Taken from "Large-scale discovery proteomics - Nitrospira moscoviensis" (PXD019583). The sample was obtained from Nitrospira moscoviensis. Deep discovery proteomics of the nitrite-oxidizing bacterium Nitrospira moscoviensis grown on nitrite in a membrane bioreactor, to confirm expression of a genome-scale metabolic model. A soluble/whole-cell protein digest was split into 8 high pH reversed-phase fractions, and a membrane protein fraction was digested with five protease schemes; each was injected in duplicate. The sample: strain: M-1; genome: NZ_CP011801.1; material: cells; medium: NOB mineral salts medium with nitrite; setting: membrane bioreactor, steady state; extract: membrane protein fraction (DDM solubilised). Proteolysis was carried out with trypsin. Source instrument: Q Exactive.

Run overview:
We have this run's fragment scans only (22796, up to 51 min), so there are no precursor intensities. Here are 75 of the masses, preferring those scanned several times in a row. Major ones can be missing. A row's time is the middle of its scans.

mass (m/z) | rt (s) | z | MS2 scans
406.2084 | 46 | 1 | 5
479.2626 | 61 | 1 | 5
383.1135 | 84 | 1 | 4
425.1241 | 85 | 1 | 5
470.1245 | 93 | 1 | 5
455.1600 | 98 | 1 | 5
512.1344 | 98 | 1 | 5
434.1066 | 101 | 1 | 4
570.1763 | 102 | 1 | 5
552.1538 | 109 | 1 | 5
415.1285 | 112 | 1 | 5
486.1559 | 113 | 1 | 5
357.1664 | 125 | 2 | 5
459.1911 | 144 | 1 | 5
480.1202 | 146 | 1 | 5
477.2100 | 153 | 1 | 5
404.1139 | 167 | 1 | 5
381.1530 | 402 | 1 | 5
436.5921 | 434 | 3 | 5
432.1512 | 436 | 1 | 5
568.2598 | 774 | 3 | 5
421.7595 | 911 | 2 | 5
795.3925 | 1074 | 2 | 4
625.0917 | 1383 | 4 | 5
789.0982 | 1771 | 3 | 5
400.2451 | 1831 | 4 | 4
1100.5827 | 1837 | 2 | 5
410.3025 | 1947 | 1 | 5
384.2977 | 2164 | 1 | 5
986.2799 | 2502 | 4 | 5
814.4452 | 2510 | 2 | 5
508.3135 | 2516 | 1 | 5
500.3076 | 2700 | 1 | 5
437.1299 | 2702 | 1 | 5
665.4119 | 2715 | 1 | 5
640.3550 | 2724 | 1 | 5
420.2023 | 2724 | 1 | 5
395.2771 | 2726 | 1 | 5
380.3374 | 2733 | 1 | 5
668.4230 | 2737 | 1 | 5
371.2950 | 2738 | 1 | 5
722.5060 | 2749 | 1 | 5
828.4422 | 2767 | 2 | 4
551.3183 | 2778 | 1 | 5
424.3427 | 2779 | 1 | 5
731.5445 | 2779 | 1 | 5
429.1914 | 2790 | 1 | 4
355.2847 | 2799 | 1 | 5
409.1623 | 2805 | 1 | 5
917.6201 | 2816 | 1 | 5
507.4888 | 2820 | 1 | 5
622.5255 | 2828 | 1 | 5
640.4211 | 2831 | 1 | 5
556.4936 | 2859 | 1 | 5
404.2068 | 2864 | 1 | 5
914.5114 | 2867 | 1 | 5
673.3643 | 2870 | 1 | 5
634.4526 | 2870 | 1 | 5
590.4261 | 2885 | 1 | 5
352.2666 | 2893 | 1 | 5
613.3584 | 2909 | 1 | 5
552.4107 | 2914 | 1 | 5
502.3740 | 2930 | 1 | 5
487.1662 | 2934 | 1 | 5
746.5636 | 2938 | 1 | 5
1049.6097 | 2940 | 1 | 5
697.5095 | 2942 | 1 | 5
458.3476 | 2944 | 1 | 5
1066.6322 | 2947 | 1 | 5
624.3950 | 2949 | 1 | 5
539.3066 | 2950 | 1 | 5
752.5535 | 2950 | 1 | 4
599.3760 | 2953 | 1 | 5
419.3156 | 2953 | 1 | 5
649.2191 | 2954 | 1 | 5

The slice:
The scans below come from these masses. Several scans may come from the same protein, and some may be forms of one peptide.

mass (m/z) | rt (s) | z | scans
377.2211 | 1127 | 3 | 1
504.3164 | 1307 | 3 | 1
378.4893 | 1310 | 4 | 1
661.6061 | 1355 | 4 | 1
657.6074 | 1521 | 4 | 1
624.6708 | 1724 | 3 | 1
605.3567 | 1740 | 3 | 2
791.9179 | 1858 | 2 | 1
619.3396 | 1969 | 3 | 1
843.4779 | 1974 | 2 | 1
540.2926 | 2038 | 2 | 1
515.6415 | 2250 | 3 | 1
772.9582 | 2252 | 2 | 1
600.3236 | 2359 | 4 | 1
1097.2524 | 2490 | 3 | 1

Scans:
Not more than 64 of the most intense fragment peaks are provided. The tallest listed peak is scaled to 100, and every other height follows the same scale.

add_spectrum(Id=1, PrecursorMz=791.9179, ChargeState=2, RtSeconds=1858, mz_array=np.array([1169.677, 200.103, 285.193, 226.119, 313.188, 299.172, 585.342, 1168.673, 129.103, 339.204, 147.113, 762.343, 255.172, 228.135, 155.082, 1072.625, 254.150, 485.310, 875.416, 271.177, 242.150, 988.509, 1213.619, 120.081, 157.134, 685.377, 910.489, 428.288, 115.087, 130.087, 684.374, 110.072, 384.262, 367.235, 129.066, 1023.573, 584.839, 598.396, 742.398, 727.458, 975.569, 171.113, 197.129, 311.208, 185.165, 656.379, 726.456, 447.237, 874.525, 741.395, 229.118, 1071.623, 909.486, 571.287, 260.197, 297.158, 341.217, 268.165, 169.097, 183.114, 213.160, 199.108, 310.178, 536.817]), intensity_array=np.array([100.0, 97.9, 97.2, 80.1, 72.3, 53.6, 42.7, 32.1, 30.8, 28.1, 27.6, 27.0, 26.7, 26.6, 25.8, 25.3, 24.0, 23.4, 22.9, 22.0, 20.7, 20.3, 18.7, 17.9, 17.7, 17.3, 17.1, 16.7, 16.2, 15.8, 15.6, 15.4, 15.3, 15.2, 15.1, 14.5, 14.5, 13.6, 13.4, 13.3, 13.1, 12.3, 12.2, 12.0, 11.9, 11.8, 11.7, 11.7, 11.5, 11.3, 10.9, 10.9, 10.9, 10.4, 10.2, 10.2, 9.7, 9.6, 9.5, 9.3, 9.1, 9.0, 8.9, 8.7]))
Fragment matches: no ion series assigned
Shortlist: not identified
Some peaks fit a peptide that may have been co-isolated: AGAIVPPTFGALGPAIK (2+, m/z 790.47): b2 129.066, y1 147.113, b3 200.103, y2 260.197, b4 313.188, y4 428.288, y5 485.310, y6 598.396, y8 726.456, y11 1071.623, y12 1168.673

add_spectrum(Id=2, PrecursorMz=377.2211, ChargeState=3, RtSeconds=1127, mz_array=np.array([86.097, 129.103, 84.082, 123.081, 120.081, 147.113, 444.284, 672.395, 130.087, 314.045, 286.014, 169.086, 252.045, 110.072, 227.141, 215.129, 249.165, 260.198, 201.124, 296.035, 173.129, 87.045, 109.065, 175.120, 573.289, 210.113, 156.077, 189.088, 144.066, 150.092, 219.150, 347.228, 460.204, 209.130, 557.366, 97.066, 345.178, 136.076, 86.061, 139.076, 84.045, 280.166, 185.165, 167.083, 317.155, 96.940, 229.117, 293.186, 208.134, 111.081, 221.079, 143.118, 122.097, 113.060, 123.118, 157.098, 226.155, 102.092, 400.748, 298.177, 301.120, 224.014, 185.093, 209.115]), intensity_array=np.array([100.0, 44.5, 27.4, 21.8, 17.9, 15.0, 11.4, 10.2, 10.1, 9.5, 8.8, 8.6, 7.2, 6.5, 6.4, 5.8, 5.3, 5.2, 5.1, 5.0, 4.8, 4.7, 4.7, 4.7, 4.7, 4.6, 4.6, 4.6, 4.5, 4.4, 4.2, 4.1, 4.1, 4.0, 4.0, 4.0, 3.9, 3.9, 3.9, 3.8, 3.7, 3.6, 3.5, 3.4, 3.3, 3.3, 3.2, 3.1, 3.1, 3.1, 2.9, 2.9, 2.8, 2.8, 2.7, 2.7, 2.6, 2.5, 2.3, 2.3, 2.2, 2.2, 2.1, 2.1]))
Fragment matches: {"y1 +K": 147.113, "y2 +L": 260.198, "y3 +S": 347.228, "y4 +P": 444.284, "y5 +L": 557.366, "y6 +D": 672.395, "y7 2+ +K": 400.748, "b2 +ID": 229.117, "b5 +TKD": 573.289, "y1-H2O": 129.103, "y1-NH3": 130.087, "a2": 201.124, "LPS-H2O internal": 280.166, "LPS internal": 298.177, "DTK internal": 345.178, "DTKD internal": 460.204, "immonium K-NH3": 84.082, "immonium L/I": 86.097}
Shortlist:
* IDTKDLPSLK (99%)

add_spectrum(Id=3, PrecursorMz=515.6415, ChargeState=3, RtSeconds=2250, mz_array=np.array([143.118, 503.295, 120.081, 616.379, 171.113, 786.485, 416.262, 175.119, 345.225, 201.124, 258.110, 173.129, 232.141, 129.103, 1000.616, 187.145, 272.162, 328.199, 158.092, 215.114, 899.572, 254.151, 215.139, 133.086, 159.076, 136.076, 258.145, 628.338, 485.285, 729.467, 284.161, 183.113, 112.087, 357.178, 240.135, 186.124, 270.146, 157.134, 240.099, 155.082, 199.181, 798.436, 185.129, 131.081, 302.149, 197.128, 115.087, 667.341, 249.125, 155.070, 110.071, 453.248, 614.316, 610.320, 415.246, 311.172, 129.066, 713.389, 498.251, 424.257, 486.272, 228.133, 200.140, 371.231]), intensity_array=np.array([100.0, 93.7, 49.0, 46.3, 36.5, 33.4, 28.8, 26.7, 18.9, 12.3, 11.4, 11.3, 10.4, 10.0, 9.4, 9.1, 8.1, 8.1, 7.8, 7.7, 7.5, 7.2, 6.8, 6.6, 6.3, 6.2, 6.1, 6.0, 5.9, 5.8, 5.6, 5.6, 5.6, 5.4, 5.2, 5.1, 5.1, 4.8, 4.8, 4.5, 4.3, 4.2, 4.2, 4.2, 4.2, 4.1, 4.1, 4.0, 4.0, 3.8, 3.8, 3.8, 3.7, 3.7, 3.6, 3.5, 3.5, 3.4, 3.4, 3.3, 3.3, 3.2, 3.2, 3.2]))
Fragment matches: {"y1 +R": 175.119, "y2 +G": 232.141, "y3 +L": 345.225, "y4 +A": 416.262, "y5 +S": 503.295, "y6 +I": 616.379, "y7 +I": 729.467, "y8 +G": 786.485, "y9 +L": 899.572, "y10 +T": 1000.616, "b2 +GL": 171.113, "b3 +S": 258.145, "y1-NH3": 158.092, "y2-NH3": 215.114, "y3-NH3": 328.199, "y5-H2O": 485.285, "y5-NH3": 486.272, "b3-H2O": 240.135, "b7-H2O": 628.338, "b9-H2O": 798.436, "a2": 143.118, "SA-CO internal": 131.081, "AL-CO internal": 157.134, "SA internal": 159.076, "LS-CO internal": 173.129, "LS-H2O internal": 183.113, "AL internal": 185.129, "TL-CO internal": 187.145, "TL-H2O internal": 197.128, "LS internal": 201.124, "TL internal": 215.139, "TLG-H2O internal": 254.151, "TLG internal": 272.162, "VTLG internal": 371.231, "immonium R-NH3": 112.087}
Shortlist:
* GLSSTVTLGIISALGR (99%)

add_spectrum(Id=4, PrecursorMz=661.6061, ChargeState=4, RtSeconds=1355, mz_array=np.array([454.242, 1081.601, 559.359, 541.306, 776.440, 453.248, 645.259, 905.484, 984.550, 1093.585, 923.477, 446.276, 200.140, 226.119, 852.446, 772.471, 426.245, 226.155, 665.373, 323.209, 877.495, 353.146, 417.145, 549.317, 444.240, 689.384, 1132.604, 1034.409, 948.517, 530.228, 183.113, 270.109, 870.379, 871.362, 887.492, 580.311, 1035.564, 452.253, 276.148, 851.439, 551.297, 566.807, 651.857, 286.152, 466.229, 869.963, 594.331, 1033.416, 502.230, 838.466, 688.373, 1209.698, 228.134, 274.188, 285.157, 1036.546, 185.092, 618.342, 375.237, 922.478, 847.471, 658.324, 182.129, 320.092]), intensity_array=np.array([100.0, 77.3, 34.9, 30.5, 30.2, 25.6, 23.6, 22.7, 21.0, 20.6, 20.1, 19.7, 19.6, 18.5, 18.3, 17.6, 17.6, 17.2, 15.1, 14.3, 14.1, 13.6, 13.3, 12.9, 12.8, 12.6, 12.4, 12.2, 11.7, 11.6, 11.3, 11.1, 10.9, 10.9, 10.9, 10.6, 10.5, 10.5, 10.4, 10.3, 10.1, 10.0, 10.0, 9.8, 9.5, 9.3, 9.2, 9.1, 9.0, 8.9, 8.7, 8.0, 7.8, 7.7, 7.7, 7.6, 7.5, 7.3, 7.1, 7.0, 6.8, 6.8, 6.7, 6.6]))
Fragment matches: {"y3 +SLR": 375.237, "y4 +A": 446.276, "y5 +L": 559.359, "y7 +NV": 772.471, "y8 +D": 887.492, "y9 +P": 984.550, "y10 +P": 1081.601, "y10 2+": 541.306, "y11 +K": 1209.698, "y16 2+": 869.963, "y16 3+": 580.311, "b2 +RE": 286.152, "b4 +PA": 454.242, "b5 +P": 551.297, "b5 2+": 276.148, "b7 +PK": 776.440, "b8 +E": 905.484, "b8 2+": 453.248, "b8-H2O 2+": 444.240, "a4": 426.245, "a8": 877.495, "PK internal": 226.155, "PGD internal": 270.109, "GDM(+15.99) internal": 320.092, "PPK internal": 323.209, "PGDM(+15.99) internal": 417.145, "PPKE internal": 452.253, "PGDM(+15.99)I internal": 530.228, "PGDM(+15.99)IK internal": 658.324}
Shortlist:
* REPAPPKEPGDM(+15.99)IKPPDNVLASLR (99%)

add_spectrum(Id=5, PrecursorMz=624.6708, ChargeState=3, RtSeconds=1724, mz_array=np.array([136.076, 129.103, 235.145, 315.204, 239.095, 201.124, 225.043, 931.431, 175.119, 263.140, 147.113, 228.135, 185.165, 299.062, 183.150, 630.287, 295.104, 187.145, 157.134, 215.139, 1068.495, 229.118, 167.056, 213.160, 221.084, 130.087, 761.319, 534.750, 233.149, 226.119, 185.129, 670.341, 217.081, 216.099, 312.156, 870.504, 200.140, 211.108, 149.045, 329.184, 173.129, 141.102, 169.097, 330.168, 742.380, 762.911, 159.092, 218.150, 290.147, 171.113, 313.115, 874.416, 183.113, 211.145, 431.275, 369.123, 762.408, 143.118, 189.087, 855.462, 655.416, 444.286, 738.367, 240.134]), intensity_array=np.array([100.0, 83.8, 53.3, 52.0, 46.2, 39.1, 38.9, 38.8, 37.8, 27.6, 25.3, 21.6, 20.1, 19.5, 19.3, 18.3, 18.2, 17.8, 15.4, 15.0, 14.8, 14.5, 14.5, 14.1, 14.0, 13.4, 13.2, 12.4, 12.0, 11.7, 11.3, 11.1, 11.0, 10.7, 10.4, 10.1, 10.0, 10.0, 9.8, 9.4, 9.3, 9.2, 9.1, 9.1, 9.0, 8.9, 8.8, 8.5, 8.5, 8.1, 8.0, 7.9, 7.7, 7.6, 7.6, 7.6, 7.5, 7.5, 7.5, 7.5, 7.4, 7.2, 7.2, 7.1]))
Fragment matches: {"y1 +K": 147.113, "y2 +A": 218.150, "y3 +P": 315.204, "y6 +LNI": 655.416, "y8 +SQ": 870.504, "b2 +VQ": 228.135, "b3 +T": 329.184, "b7": 742.380, "b8 +L": 855.462, "y1-H2O": 129.103, "y1-NH3": 130.087, "y2-NH3": 201.124, "b2-NH3": 211.108, "b3-NH3": 312.156, "a2": 200.140, "TLD internal": 330.168}
Shortlist:
* VQTLDNALM(+15.99)SQLNIPAK (99%)

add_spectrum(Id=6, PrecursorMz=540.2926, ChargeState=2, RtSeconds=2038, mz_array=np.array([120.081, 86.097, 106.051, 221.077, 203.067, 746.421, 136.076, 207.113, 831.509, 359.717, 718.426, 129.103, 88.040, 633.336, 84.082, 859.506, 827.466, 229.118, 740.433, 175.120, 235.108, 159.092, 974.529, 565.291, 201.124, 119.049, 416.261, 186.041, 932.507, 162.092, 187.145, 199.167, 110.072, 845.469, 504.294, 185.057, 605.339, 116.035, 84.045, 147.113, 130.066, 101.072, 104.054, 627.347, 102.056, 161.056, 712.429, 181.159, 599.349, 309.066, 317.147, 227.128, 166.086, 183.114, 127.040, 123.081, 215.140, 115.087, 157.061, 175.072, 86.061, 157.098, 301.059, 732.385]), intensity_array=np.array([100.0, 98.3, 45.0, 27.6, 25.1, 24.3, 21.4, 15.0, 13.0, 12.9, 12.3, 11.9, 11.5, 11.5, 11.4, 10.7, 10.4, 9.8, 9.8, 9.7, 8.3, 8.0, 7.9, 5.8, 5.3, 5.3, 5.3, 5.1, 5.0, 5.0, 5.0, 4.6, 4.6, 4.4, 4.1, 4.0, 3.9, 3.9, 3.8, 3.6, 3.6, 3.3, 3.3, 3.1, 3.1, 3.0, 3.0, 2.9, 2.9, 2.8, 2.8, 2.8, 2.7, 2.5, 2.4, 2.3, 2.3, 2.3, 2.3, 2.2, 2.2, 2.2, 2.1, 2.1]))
Fragment matches: {"y1 +S": 106.051, "y2 +D": 221.077, "y6": 732.385, "y7 +I": 845.469, "y8 +S": 932.507, "b2 +FS": 235.108, "b4 +IR": 504.294, "b5 +E": 633.336, "b6 +L": 746.421, "b7 +L": 859.506, "b8 +D": 974.529, "y1-H2O": 88.040, "y2-H2O": 203.067, "y7-H2O": 827.466, "a2": 207.113, "a5": 605.339, "a6": 718.426, "a7": 831.509, "SI-H2O internal": 183.114, "SI internal": 201.124, "LD internal": 229.118, "immonium E-H2O": 84.045, "immonium L/I": 86.097, "immonium E": 102.056, "immonium F": 120.081}
Shortlist:
* FSIRELLDS (99%)

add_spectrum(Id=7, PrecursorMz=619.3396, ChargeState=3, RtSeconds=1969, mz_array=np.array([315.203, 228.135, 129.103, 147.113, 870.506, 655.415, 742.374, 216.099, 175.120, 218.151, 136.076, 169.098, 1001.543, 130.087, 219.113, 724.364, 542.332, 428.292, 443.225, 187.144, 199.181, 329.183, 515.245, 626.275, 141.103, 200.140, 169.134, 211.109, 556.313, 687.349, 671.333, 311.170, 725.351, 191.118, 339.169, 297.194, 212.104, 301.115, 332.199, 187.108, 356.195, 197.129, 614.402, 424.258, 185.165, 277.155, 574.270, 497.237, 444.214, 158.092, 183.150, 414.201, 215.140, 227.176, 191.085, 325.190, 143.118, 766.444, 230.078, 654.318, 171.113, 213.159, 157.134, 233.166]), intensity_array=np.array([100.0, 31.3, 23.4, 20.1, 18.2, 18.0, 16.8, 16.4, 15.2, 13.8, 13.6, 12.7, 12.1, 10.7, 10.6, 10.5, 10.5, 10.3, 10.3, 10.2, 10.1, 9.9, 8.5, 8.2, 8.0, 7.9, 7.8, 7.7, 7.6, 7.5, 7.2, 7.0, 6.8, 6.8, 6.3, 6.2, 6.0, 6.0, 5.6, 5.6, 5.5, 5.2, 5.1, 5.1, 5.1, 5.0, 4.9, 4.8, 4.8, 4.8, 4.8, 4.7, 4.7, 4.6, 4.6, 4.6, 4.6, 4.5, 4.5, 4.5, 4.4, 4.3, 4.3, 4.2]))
Against scan 5, the neutral mass is about 15.99 Da lighter. Shared peaks include that scan's b2, b3, b7, y1, y2, y3, y6 and y8.
Fragment matches: {"y1 +K": 147.113, "y2 +A": 218.151, "y3 +P": 315.203, "y4 +I": 428.292, "y5 +N": 542.332, "y6 +L": 655.415, "y8 +SQ": 870.506, "y9 +M": 1001.543, "b2 +VQ": 228.135, "b3 +T": 329.183, "b6 +LDN": 671.333, "b7 +A": 742.374, "y1-H2O": 129.103, "y1-NH3": 130.087, "y3-H2O": 297.194, "y7-NH3": 766.444, "b2-NH3": 211.109, "b3-H2O": 311.170, "b4-H2O": 424.258, "b7-H2O": 724.364, "b7-NH3": 725.351, "a2": 200.140, "PA-CO internal": 141.103, "PA internal": 169.098, "TL-CO internal": 187.144, "TL-H2O internal": 197.129, "TL internal": 215.140, "SQ internal": 216.099, "DN internal": 230.078, "DNA internal": 301.115, "NIP internal": 325.190, "QLN internal": 356.195, "LDNA internal": 414.201, "SQLN internal": 443.225}
Shortlist:
* VQTLDNALMSQLNIPAK (99%)

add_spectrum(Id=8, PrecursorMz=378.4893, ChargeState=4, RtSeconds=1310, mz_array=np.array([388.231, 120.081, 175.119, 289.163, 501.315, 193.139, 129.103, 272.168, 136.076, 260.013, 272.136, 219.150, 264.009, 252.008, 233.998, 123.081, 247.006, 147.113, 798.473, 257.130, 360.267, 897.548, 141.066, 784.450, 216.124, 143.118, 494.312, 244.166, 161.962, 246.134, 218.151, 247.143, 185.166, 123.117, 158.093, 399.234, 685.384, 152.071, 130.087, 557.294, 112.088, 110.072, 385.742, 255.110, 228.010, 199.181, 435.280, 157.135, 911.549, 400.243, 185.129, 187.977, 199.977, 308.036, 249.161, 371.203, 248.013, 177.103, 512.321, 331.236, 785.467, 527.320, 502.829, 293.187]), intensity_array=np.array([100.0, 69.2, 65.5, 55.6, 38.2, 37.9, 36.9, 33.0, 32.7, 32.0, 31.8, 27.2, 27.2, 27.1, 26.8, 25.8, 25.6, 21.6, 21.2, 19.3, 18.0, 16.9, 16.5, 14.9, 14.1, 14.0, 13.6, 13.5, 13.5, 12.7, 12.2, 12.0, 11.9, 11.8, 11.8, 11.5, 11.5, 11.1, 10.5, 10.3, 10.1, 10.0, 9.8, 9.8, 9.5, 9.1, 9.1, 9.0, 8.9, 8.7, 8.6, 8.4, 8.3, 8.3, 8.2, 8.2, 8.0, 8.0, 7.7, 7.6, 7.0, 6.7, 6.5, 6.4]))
Fragment matches: {"y1 +R": 175.119, "y2 +N": 289.163, "y3 +V": 388.231, "y4 +L": 501.315, "b7": 798.473, "b8 +V": 897.548, "y1-NH3": 158.093, "y2-NH3": 272.136, "y3-NH3": 371.203, "immonium R-NH3": 112.088}
Shortlist:
* IKKDELAVLLVNR (98%)

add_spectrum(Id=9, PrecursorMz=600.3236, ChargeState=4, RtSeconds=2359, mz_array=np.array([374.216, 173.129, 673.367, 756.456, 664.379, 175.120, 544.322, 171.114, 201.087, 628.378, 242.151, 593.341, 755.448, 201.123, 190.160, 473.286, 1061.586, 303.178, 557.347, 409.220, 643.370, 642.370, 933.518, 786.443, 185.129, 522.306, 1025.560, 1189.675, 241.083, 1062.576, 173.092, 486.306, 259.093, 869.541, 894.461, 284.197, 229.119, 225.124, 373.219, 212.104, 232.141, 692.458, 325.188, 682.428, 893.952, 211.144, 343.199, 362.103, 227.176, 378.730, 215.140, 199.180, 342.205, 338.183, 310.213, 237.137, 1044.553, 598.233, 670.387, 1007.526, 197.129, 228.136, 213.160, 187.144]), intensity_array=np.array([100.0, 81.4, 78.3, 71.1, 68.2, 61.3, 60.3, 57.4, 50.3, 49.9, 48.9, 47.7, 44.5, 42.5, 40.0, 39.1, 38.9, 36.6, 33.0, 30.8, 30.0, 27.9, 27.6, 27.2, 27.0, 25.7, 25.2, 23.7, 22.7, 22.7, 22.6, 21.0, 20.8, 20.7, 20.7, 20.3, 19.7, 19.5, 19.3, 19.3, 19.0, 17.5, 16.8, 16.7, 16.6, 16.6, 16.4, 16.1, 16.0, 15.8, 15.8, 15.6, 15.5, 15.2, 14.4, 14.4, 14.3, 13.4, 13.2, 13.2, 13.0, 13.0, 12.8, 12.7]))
Fragment matches: {"y1 +R": 175.120, "y2 +G": 232.141, "y3 +A": 303.178, "y4 +A": 374.216, "y5 +V": 473.286, "y6 +A": 544.322, "y7 +E": 673.367, "y8 +I": 786.443, "y9 +F": 933.518, "y10 +Q": 1061.586, "y11 +K": 1189.675, "y16 2+": 893.952, "b2 +GL": 171.114, "b3 +L": 284.197, "y10-NH3": 1044.553, "AVA internal": 242.151, "LQT-H2O internal": 325.188, "LQT internal": 343.199, "MDD internal": 362.103, "y16 2+ M+1": 894.461}
Shortlist:
* GLLQTVMDDVHKQFIEAVAAGR (99%)

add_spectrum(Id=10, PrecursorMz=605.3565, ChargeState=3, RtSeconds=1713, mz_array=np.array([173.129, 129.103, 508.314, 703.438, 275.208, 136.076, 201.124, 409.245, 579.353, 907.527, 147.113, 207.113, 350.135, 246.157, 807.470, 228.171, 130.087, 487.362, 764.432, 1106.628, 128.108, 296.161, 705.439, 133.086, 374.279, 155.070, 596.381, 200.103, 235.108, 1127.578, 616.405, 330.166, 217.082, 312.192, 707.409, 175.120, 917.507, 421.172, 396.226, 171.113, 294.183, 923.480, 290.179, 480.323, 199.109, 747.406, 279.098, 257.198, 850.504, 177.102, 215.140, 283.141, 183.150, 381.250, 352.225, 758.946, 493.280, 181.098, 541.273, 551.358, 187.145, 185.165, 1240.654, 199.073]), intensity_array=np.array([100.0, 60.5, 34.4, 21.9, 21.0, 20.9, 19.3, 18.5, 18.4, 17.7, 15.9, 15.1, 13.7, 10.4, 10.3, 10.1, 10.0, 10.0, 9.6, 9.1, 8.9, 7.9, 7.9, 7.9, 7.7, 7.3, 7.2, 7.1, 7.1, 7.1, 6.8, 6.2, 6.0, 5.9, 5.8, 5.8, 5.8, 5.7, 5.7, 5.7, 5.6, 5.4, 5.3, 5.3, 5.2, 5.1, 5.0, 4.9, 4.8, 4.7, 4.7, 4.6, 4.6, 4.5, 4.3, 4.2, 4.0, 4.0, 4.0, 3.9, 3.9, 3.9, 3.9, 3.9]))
Fragment matches: {"y1 +K": 147.113, "y2 +K": 275.208, "y3 +V": 374.279, "y4 +I": 487.362, "y5 +E": 616.405, "y6 +S": 703.438, "y6 2+": 352.225, "y7 +F": 850.504, "y10 +AQG": 1106.628, "y14 2+": 758.946, "y15 2+ +P": 807.470, "b2 +TV": 201.124, "b9": 907.527, "y1-H2O": 129.103, "y1-NH3": 130.087, "y2-H2O": 257.198, "a2": 173.129, "VPP internal": 294.183, "PPT internal": 296.161, "PTL internal": 312.192, "SEI internal": 330.166, "PPTL internal": 409.245, "GFSE internal": 421.172, "PPTLV internal": 508.314, "PPTLVA internal": 579.353}
Shortlist:
* TVPPTLVAQGFSEIVKK (99%)

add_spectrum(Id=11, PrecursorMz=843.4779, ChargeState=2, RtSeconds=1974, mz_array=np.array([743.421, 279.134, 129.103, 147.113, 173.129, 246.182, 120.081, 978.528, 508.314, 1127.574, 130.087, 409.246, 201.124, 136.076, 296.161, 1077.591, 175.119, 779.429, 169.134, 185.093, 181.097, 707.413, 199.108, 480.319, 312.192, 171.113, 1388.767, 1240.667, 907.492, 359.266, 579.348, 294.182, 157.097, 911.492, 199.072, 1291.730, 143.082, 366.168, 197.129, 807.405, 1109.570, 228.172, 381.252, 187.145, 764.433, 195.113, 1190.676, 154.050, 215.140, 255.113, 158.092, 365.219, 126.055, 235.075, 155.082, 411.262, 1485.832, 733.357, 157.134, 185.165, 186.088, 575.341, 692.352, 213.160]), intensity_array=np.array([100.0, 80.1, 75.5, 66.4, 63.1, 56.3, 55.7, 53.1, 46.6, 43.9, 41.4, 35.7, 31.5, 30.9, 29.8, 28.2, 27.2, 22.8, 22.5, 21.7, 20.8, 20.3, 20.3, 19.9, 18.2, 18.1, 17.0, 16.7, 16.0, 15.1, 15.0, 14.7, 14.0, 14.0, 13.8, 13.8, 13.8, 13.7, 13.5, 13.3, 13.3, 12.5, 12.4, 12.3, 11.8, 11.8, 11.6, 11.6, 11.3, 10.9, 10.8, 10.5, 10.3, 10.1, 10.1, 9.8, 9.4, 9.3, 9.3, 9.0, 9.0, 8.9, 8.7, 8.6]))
Compared with scan 10, the neutral mass is about 128.11 Da lighter. Shared peaks include scan 10's b2 and y1. Moved by the same mass, divided by the ion's charge: scan 10's y6 to 575.341 (y5 here), y10 to 978.528 (y9 here), y15 2+ to 743.421 (y14 2+ here).
Fragment matches: {"y1 +K": 147.113, "y2 +V": 246.182, "y3 +I": 359.266, "y5 +SE": 575.341, "y7 +GF": 779.429, "y8 +Q": 907.492, "y9 +A": 978.528, "y10 +V": 1077.591, "y11 +L": 1190.676, "y12 +T": 1291.730, "y14 +PP": 1485.832, "y14 2+": 743.421, "b2 +TV": 201.124, "y1-H2O": 129.103, "y1-NH3": 130.087, "y2-H2O": 228.172, "a2": 173.129, "QG-CO internal": 158.092, "VP-CO internal": 169.134, "VA internal": 171.113, "PT-H2O internal": 181.097, "LV-CO internal": 185.165, "QG internal": 186.088, "TL-CO internal": 187.145, "PP internal": 195.113, "VP internal": 197.129, "PT internal": 199.108, "LV internal": 213.160, "TL internal": 215.140, "VPP internal": 294.182, "PPT internal": 296.161, "PTL internal": 312.192, "PPTL internal": 409.246, "PTLV internal": 411.262, "PPTLV internal": 508.314, "PPTLVA internal": 579.348, "immonium F": 120.081}
Shortlist:
* TVPPTLVAQGFSEIVK (99%)

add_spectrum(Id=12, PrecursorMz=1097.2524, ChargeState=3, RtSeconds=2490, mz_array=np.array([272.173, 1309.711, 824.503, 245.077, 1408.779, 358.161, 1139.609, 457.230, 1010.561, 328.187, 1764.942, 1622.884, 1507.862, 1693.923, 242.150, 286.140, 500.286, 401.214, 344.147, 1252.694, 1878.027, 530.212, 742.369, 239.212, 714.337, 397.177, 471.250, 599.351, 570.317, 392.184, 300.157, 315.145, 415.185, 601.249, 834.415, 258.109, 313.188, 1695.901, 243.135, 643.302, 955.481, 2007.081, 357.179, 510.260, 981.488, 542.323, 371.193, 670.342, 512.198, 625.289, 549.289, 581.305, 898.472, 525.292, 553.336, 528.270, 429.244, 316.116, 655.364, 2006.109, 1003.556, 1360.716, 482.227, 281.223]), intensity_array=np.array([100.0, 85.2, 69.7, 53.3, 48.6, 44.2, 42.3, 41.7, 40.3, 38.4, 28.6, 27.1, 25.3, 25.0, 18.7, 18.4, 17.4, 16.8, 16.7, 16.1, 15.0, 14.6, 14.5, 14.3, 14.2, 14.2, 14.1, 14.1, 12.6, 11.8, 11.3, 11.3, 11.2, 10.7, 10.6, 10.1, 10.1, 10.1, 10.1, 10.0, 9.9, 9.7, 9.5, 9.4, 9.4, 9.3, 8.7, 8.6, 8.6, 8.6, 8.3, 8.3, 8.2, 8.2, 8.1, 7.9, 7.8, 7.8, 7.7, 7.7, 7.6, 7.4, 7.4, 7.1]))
Fragment matches: {"y2 +PR": 272.173, "y3 +E": 401.214, "y4 +V": 500.286, "y5 +V": 599.351, "y7 +PK": 824.503, "y9 +GE": 1010.561, "y10 +E": 1139.609, "y11 +I": 1252.694, "y12 +G": 1309.711, "y12 2+": 655.364, "y13 +V": 1408.779, "y14 +V": 1507.862, "y15 +D": 1622.884, "y16 +A": 1693.923, "y17 +A": 1764.942, "y18 +L": 1878.027, "y19 +Q": 2006.109, "y19 2+": 1003.556, "b3 +LVD": 328.187, "b4 +E": 457.230, "b5 +L": 570.317, "b7 +GD": 742.369, "a5": 542.323, "IQ internal": 242.150, "EL internal": 243.135, "DE internal": 245.077, "AAD internal": 258.109, "LGD internal": 286.140, "ELG internal": 300.157, "AIQ internal": 313.188, "EDA internal": 316.116, "VDE internal": 344.147, "AADV internal": 357.179, "DEL internal": 358.161, "LAAD internal": 371.193, "DELG internal": 415.185, "PKVVE internal": 553.336}
Shortlist:
* LVDELGDLEDAIQLAADVVGIEGEPKVVEPR selected as M+1 (98%)

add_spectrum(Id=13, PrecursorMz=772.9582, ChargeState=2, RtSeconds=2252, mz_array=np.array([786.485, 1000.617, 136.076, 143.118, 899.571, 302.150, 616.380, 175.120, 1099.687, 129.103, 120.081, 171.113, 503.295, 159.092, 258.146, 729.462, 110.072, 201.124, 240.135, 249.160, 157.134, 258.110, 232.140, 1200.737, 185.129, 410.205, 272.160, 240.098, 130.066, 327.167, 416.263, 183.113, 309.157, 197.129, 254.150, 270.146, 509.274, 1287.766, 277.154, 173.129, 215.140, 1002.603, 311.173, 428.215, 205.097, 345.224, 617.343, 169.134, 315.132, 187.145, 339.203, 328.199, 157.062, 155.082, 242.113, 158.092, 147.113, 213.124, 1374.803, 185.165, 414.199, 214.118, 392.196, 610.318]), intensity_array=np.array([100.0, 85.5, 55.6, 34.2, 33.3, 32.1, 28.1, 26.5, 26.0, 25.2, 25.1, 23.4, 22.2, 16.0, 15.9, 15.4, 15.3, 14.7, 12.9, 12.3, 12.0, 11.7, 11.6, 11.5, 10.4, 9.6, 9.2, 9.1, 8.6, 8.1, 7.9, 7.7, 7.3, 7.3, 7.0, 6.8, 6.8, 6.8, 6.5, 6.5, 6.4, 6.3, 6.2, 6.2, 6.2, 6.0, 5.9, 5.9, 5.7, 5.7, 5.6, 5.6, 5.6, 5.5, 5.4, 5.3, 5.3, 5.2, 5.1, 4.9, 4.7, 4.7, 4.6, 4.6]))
The same neutral mass as scan 3, at another charge and at about the same time. The peaks in common include scan 3's y3, y4, y5, y6, y7, y8, y9 and y10.
Fragment matches: {"y1 +R": 175.120, "y2 +G": 232.140, "y3 +L": 345.224, "y4 +A": 416.263, "y5 +S": 503.295, "y6 +I": 616.380, "y7 +I": 729.462, "y8 +G": 786.485, "y9 +L": 899.571, "y10 +T": 1000.617, "y11 +V": 1099.687, "y12 +T": 1200.737, "y13 +S": 1287.766, "y14 +S": 1374.803, "b2 +GL": 171.113, "b3 +S": 258.146, "y1-NH3": 158.092, "y3-NH3": 328.199, "b3-H2O": 240.135, "b4-H2O": 327.167, "b5-H2O": 428.215, "a2": 143.118, "AL-CO internal": 157.134, "LS-CO internal": 173.129, "LS-H2O internal": 183.113, "AL internal": 185.129, "TL-CO internal": 187.145, "TL-H2O internal": 197.129, "LS internal": 201.124, "TL internal": 215.140, "TLG-H2O internal": 254.150, "TLG internal": 272.160}
Shortlist:
* GLSSTVTLGIISALGR (99%)

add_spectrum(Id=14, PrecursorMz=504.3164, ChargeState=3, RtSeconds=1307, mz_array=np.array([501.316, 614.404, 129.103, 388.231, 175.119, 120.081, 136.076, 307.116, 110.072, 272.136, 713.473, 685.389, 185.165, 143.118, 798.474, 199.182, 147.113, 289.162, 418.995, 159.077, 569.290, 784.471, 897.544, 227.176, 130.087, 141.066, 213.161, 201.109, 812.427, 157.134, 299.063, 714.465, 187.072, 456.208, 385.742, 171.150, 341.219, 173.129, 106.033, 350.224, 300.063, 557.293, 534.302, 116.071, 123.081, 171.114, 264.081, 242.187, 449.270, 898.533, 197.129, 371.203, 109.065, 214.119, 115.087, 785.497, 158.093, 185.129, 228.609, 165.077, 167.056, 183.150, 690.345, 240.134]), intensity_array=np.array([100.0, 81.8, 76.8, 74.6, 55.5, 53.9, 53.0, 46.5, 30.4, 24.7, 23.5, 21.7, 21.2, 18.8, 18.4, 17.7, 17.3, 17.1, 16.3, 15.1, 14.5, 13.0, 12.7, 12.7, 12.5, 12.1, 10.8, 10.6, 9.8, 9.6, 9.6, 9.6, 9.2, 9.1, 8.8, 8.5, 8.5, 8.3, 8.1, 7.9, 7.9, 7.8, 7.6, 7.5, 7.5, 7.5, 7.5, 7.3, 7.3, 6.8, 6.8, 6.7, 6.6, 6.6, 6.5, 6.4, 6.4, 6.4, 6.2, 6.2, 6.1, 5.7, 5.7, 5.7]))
Same neutral mass as scan 8, at another charge and at about the same time. The peaks in common include scan 8's b7, b8, y1, y2, y3 and y4.
Fragment matches: {"y1 +R": 175.119, "y2 +N": 289.162, "y3 +V": 388.231, "y4 +L": 501.316, "y5 +L": 614.404, "y6 +V": 713.473, "b2 +IK": 242.187, "b7": 798.474, "b8 +V": 897.544, "b8 2+": 449.270, "y1-NH3": 158.093, "y2-NH3": 272.136, "y3-NH3": 371.203}
Shortlist:
* IKKDELAVLLVNR (95%)

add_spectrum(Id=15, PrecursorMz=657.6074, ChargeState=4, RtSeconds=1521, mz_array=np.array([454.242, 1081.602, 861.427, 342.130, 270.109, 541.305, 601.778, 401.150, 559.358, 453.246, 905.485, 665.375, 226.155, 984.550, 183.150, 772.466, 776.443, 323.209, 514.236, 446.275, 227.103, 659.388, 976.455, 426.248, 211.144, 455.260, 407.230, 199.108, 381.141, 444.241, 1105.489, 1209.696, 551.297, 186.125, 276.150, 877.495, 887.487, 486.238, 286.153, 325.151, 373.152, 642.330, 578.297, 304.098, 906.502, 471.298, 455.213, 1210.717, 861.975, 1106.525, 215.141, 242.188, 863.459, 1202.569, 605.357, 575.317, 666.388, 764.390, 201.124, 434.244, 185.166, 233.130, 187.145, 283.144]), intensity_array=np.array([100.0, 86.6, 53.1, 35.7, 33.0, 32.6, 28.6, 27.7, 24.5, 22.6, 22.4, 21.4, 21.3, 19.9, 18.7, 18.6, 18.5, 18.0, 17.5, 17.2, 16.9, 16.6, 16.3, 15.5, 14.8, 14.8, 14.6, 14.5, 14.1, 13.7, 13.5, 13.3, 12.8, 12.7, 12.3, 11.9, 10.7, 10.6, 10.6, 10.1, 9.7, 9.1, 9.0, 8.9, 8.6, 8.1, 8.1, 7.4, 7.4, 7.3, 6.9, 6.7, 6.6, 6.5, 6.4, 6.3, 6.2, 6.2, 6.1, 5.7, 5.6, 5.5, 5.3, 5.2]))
Relative to scan 4, the neutral mass is about 15.99 Da lighter. Shared peaks include that scan's y4, y5, y7, y8, y9, y10, y10 2+ and y11. Moved by the same mass, divided by the ion's charge: scan 4's y16 2+ to 861.975.
Fragment matches: {"y4": 446.275, "y5 +L": 559.358, "y7 +NV": 772.466, "y8 +D": 887.487, "y9 +P": 984.550, "y10 +P": 1081.602, "y10 2+": 541.305, "y11 +K": 1209.696, "y11 2+": 605.357, "y16 2+": 861.975, "b2 +RE": 286.153, "b4 +PA": 454.242, "b5 +P": 551.297, "b5 2+": 276.150, "b7 +PK": 776.443, "b8 +E": 905.485, "b8 2+": 453.246, "b8-H2O 2+": 444.241, "a4": 426.248, "a8": 877.495, "EP-CO internal": 199.108, "SL internal": 201.124, "PK internal": 226.155, "EP internal": 227.103, "IK internal": 242.188, "PGD internal": 270.109, "GDM internal": 304.098, "PPK internal": 323.209, "PGDM internal": 401.150, "PGDMI internal": 514.236, "PGDMIK internal": 642.330}
Shortlist:
* REPAPPKEPGDMIKPPDNVLASLR (99%)

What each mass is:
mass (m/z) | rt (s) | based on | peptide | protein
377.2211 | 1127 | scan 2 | IDTKDLPSLK | htrA
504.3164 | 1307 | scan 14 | IKKDELAVLLVNR | htrA
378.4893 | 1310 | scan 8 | IKKDELAVLLVNR | htrA
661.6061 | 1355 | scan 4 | REPAPPKEPGDM(+15.99)IKPPDNVLASLR | htrA
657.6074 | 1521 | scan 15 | REPAPPKEPGDMIKPPDNVLASLR | htrA
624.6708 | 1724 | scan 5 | VQTLDNALM(+15.99)SQLNIPAK | htrA
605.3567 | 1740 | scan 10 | TVPPTLVAQGFSEIVKK | htrA
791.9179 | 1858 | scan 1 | unknown | -
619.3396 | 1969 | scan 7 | VQTLDNALMSQLNIPAK | htrA
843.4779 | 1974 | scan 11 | TVPPTLVAQGFSEIVK | htrA
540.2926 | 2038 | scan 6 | FSIRELLDS | Putative Peptidase S49, signal peptide peptidase SppA (A0A0K2G741)
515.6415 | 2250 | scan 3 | GLSSTVTLGIISALGR | htrA
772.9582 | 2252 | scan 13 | GLSSTVTLGIISALGR | htrA
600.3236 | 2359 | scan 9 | GLLQTVMDDVHKQFIEAVAAGR | Putative Peptidase S49, signal peptide peptidase SppA (A0A0K2G741)
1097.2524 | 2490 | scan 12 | LVDELGDLEDAIQLAADVVGIEGEPKVVEPR selected as M+1 | Putative Peptidase S49, signal peptide peptidase SppA (A0A0K2G741)

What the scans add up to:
- Scans 2, 3, 4, 5, 7, 8, 10, 11, 13, 14 and 15: 7 peptides of Putative periplasmic serine endoprotease DegP-like (htrA, A0A0K2GGK4). These scans cover residues 35-51, 168-177, 198-213, 393-433 and 480-492 of its 504 residues.
- Scans 6, 9 and 12: 3 peptides of Putative Peptidase S49, signal peptide peptidase SppA (NITMOv2_0360, A0A0K2G741). These scans cover residues 189-210, 236-266 and 269-277 of its 300 residues.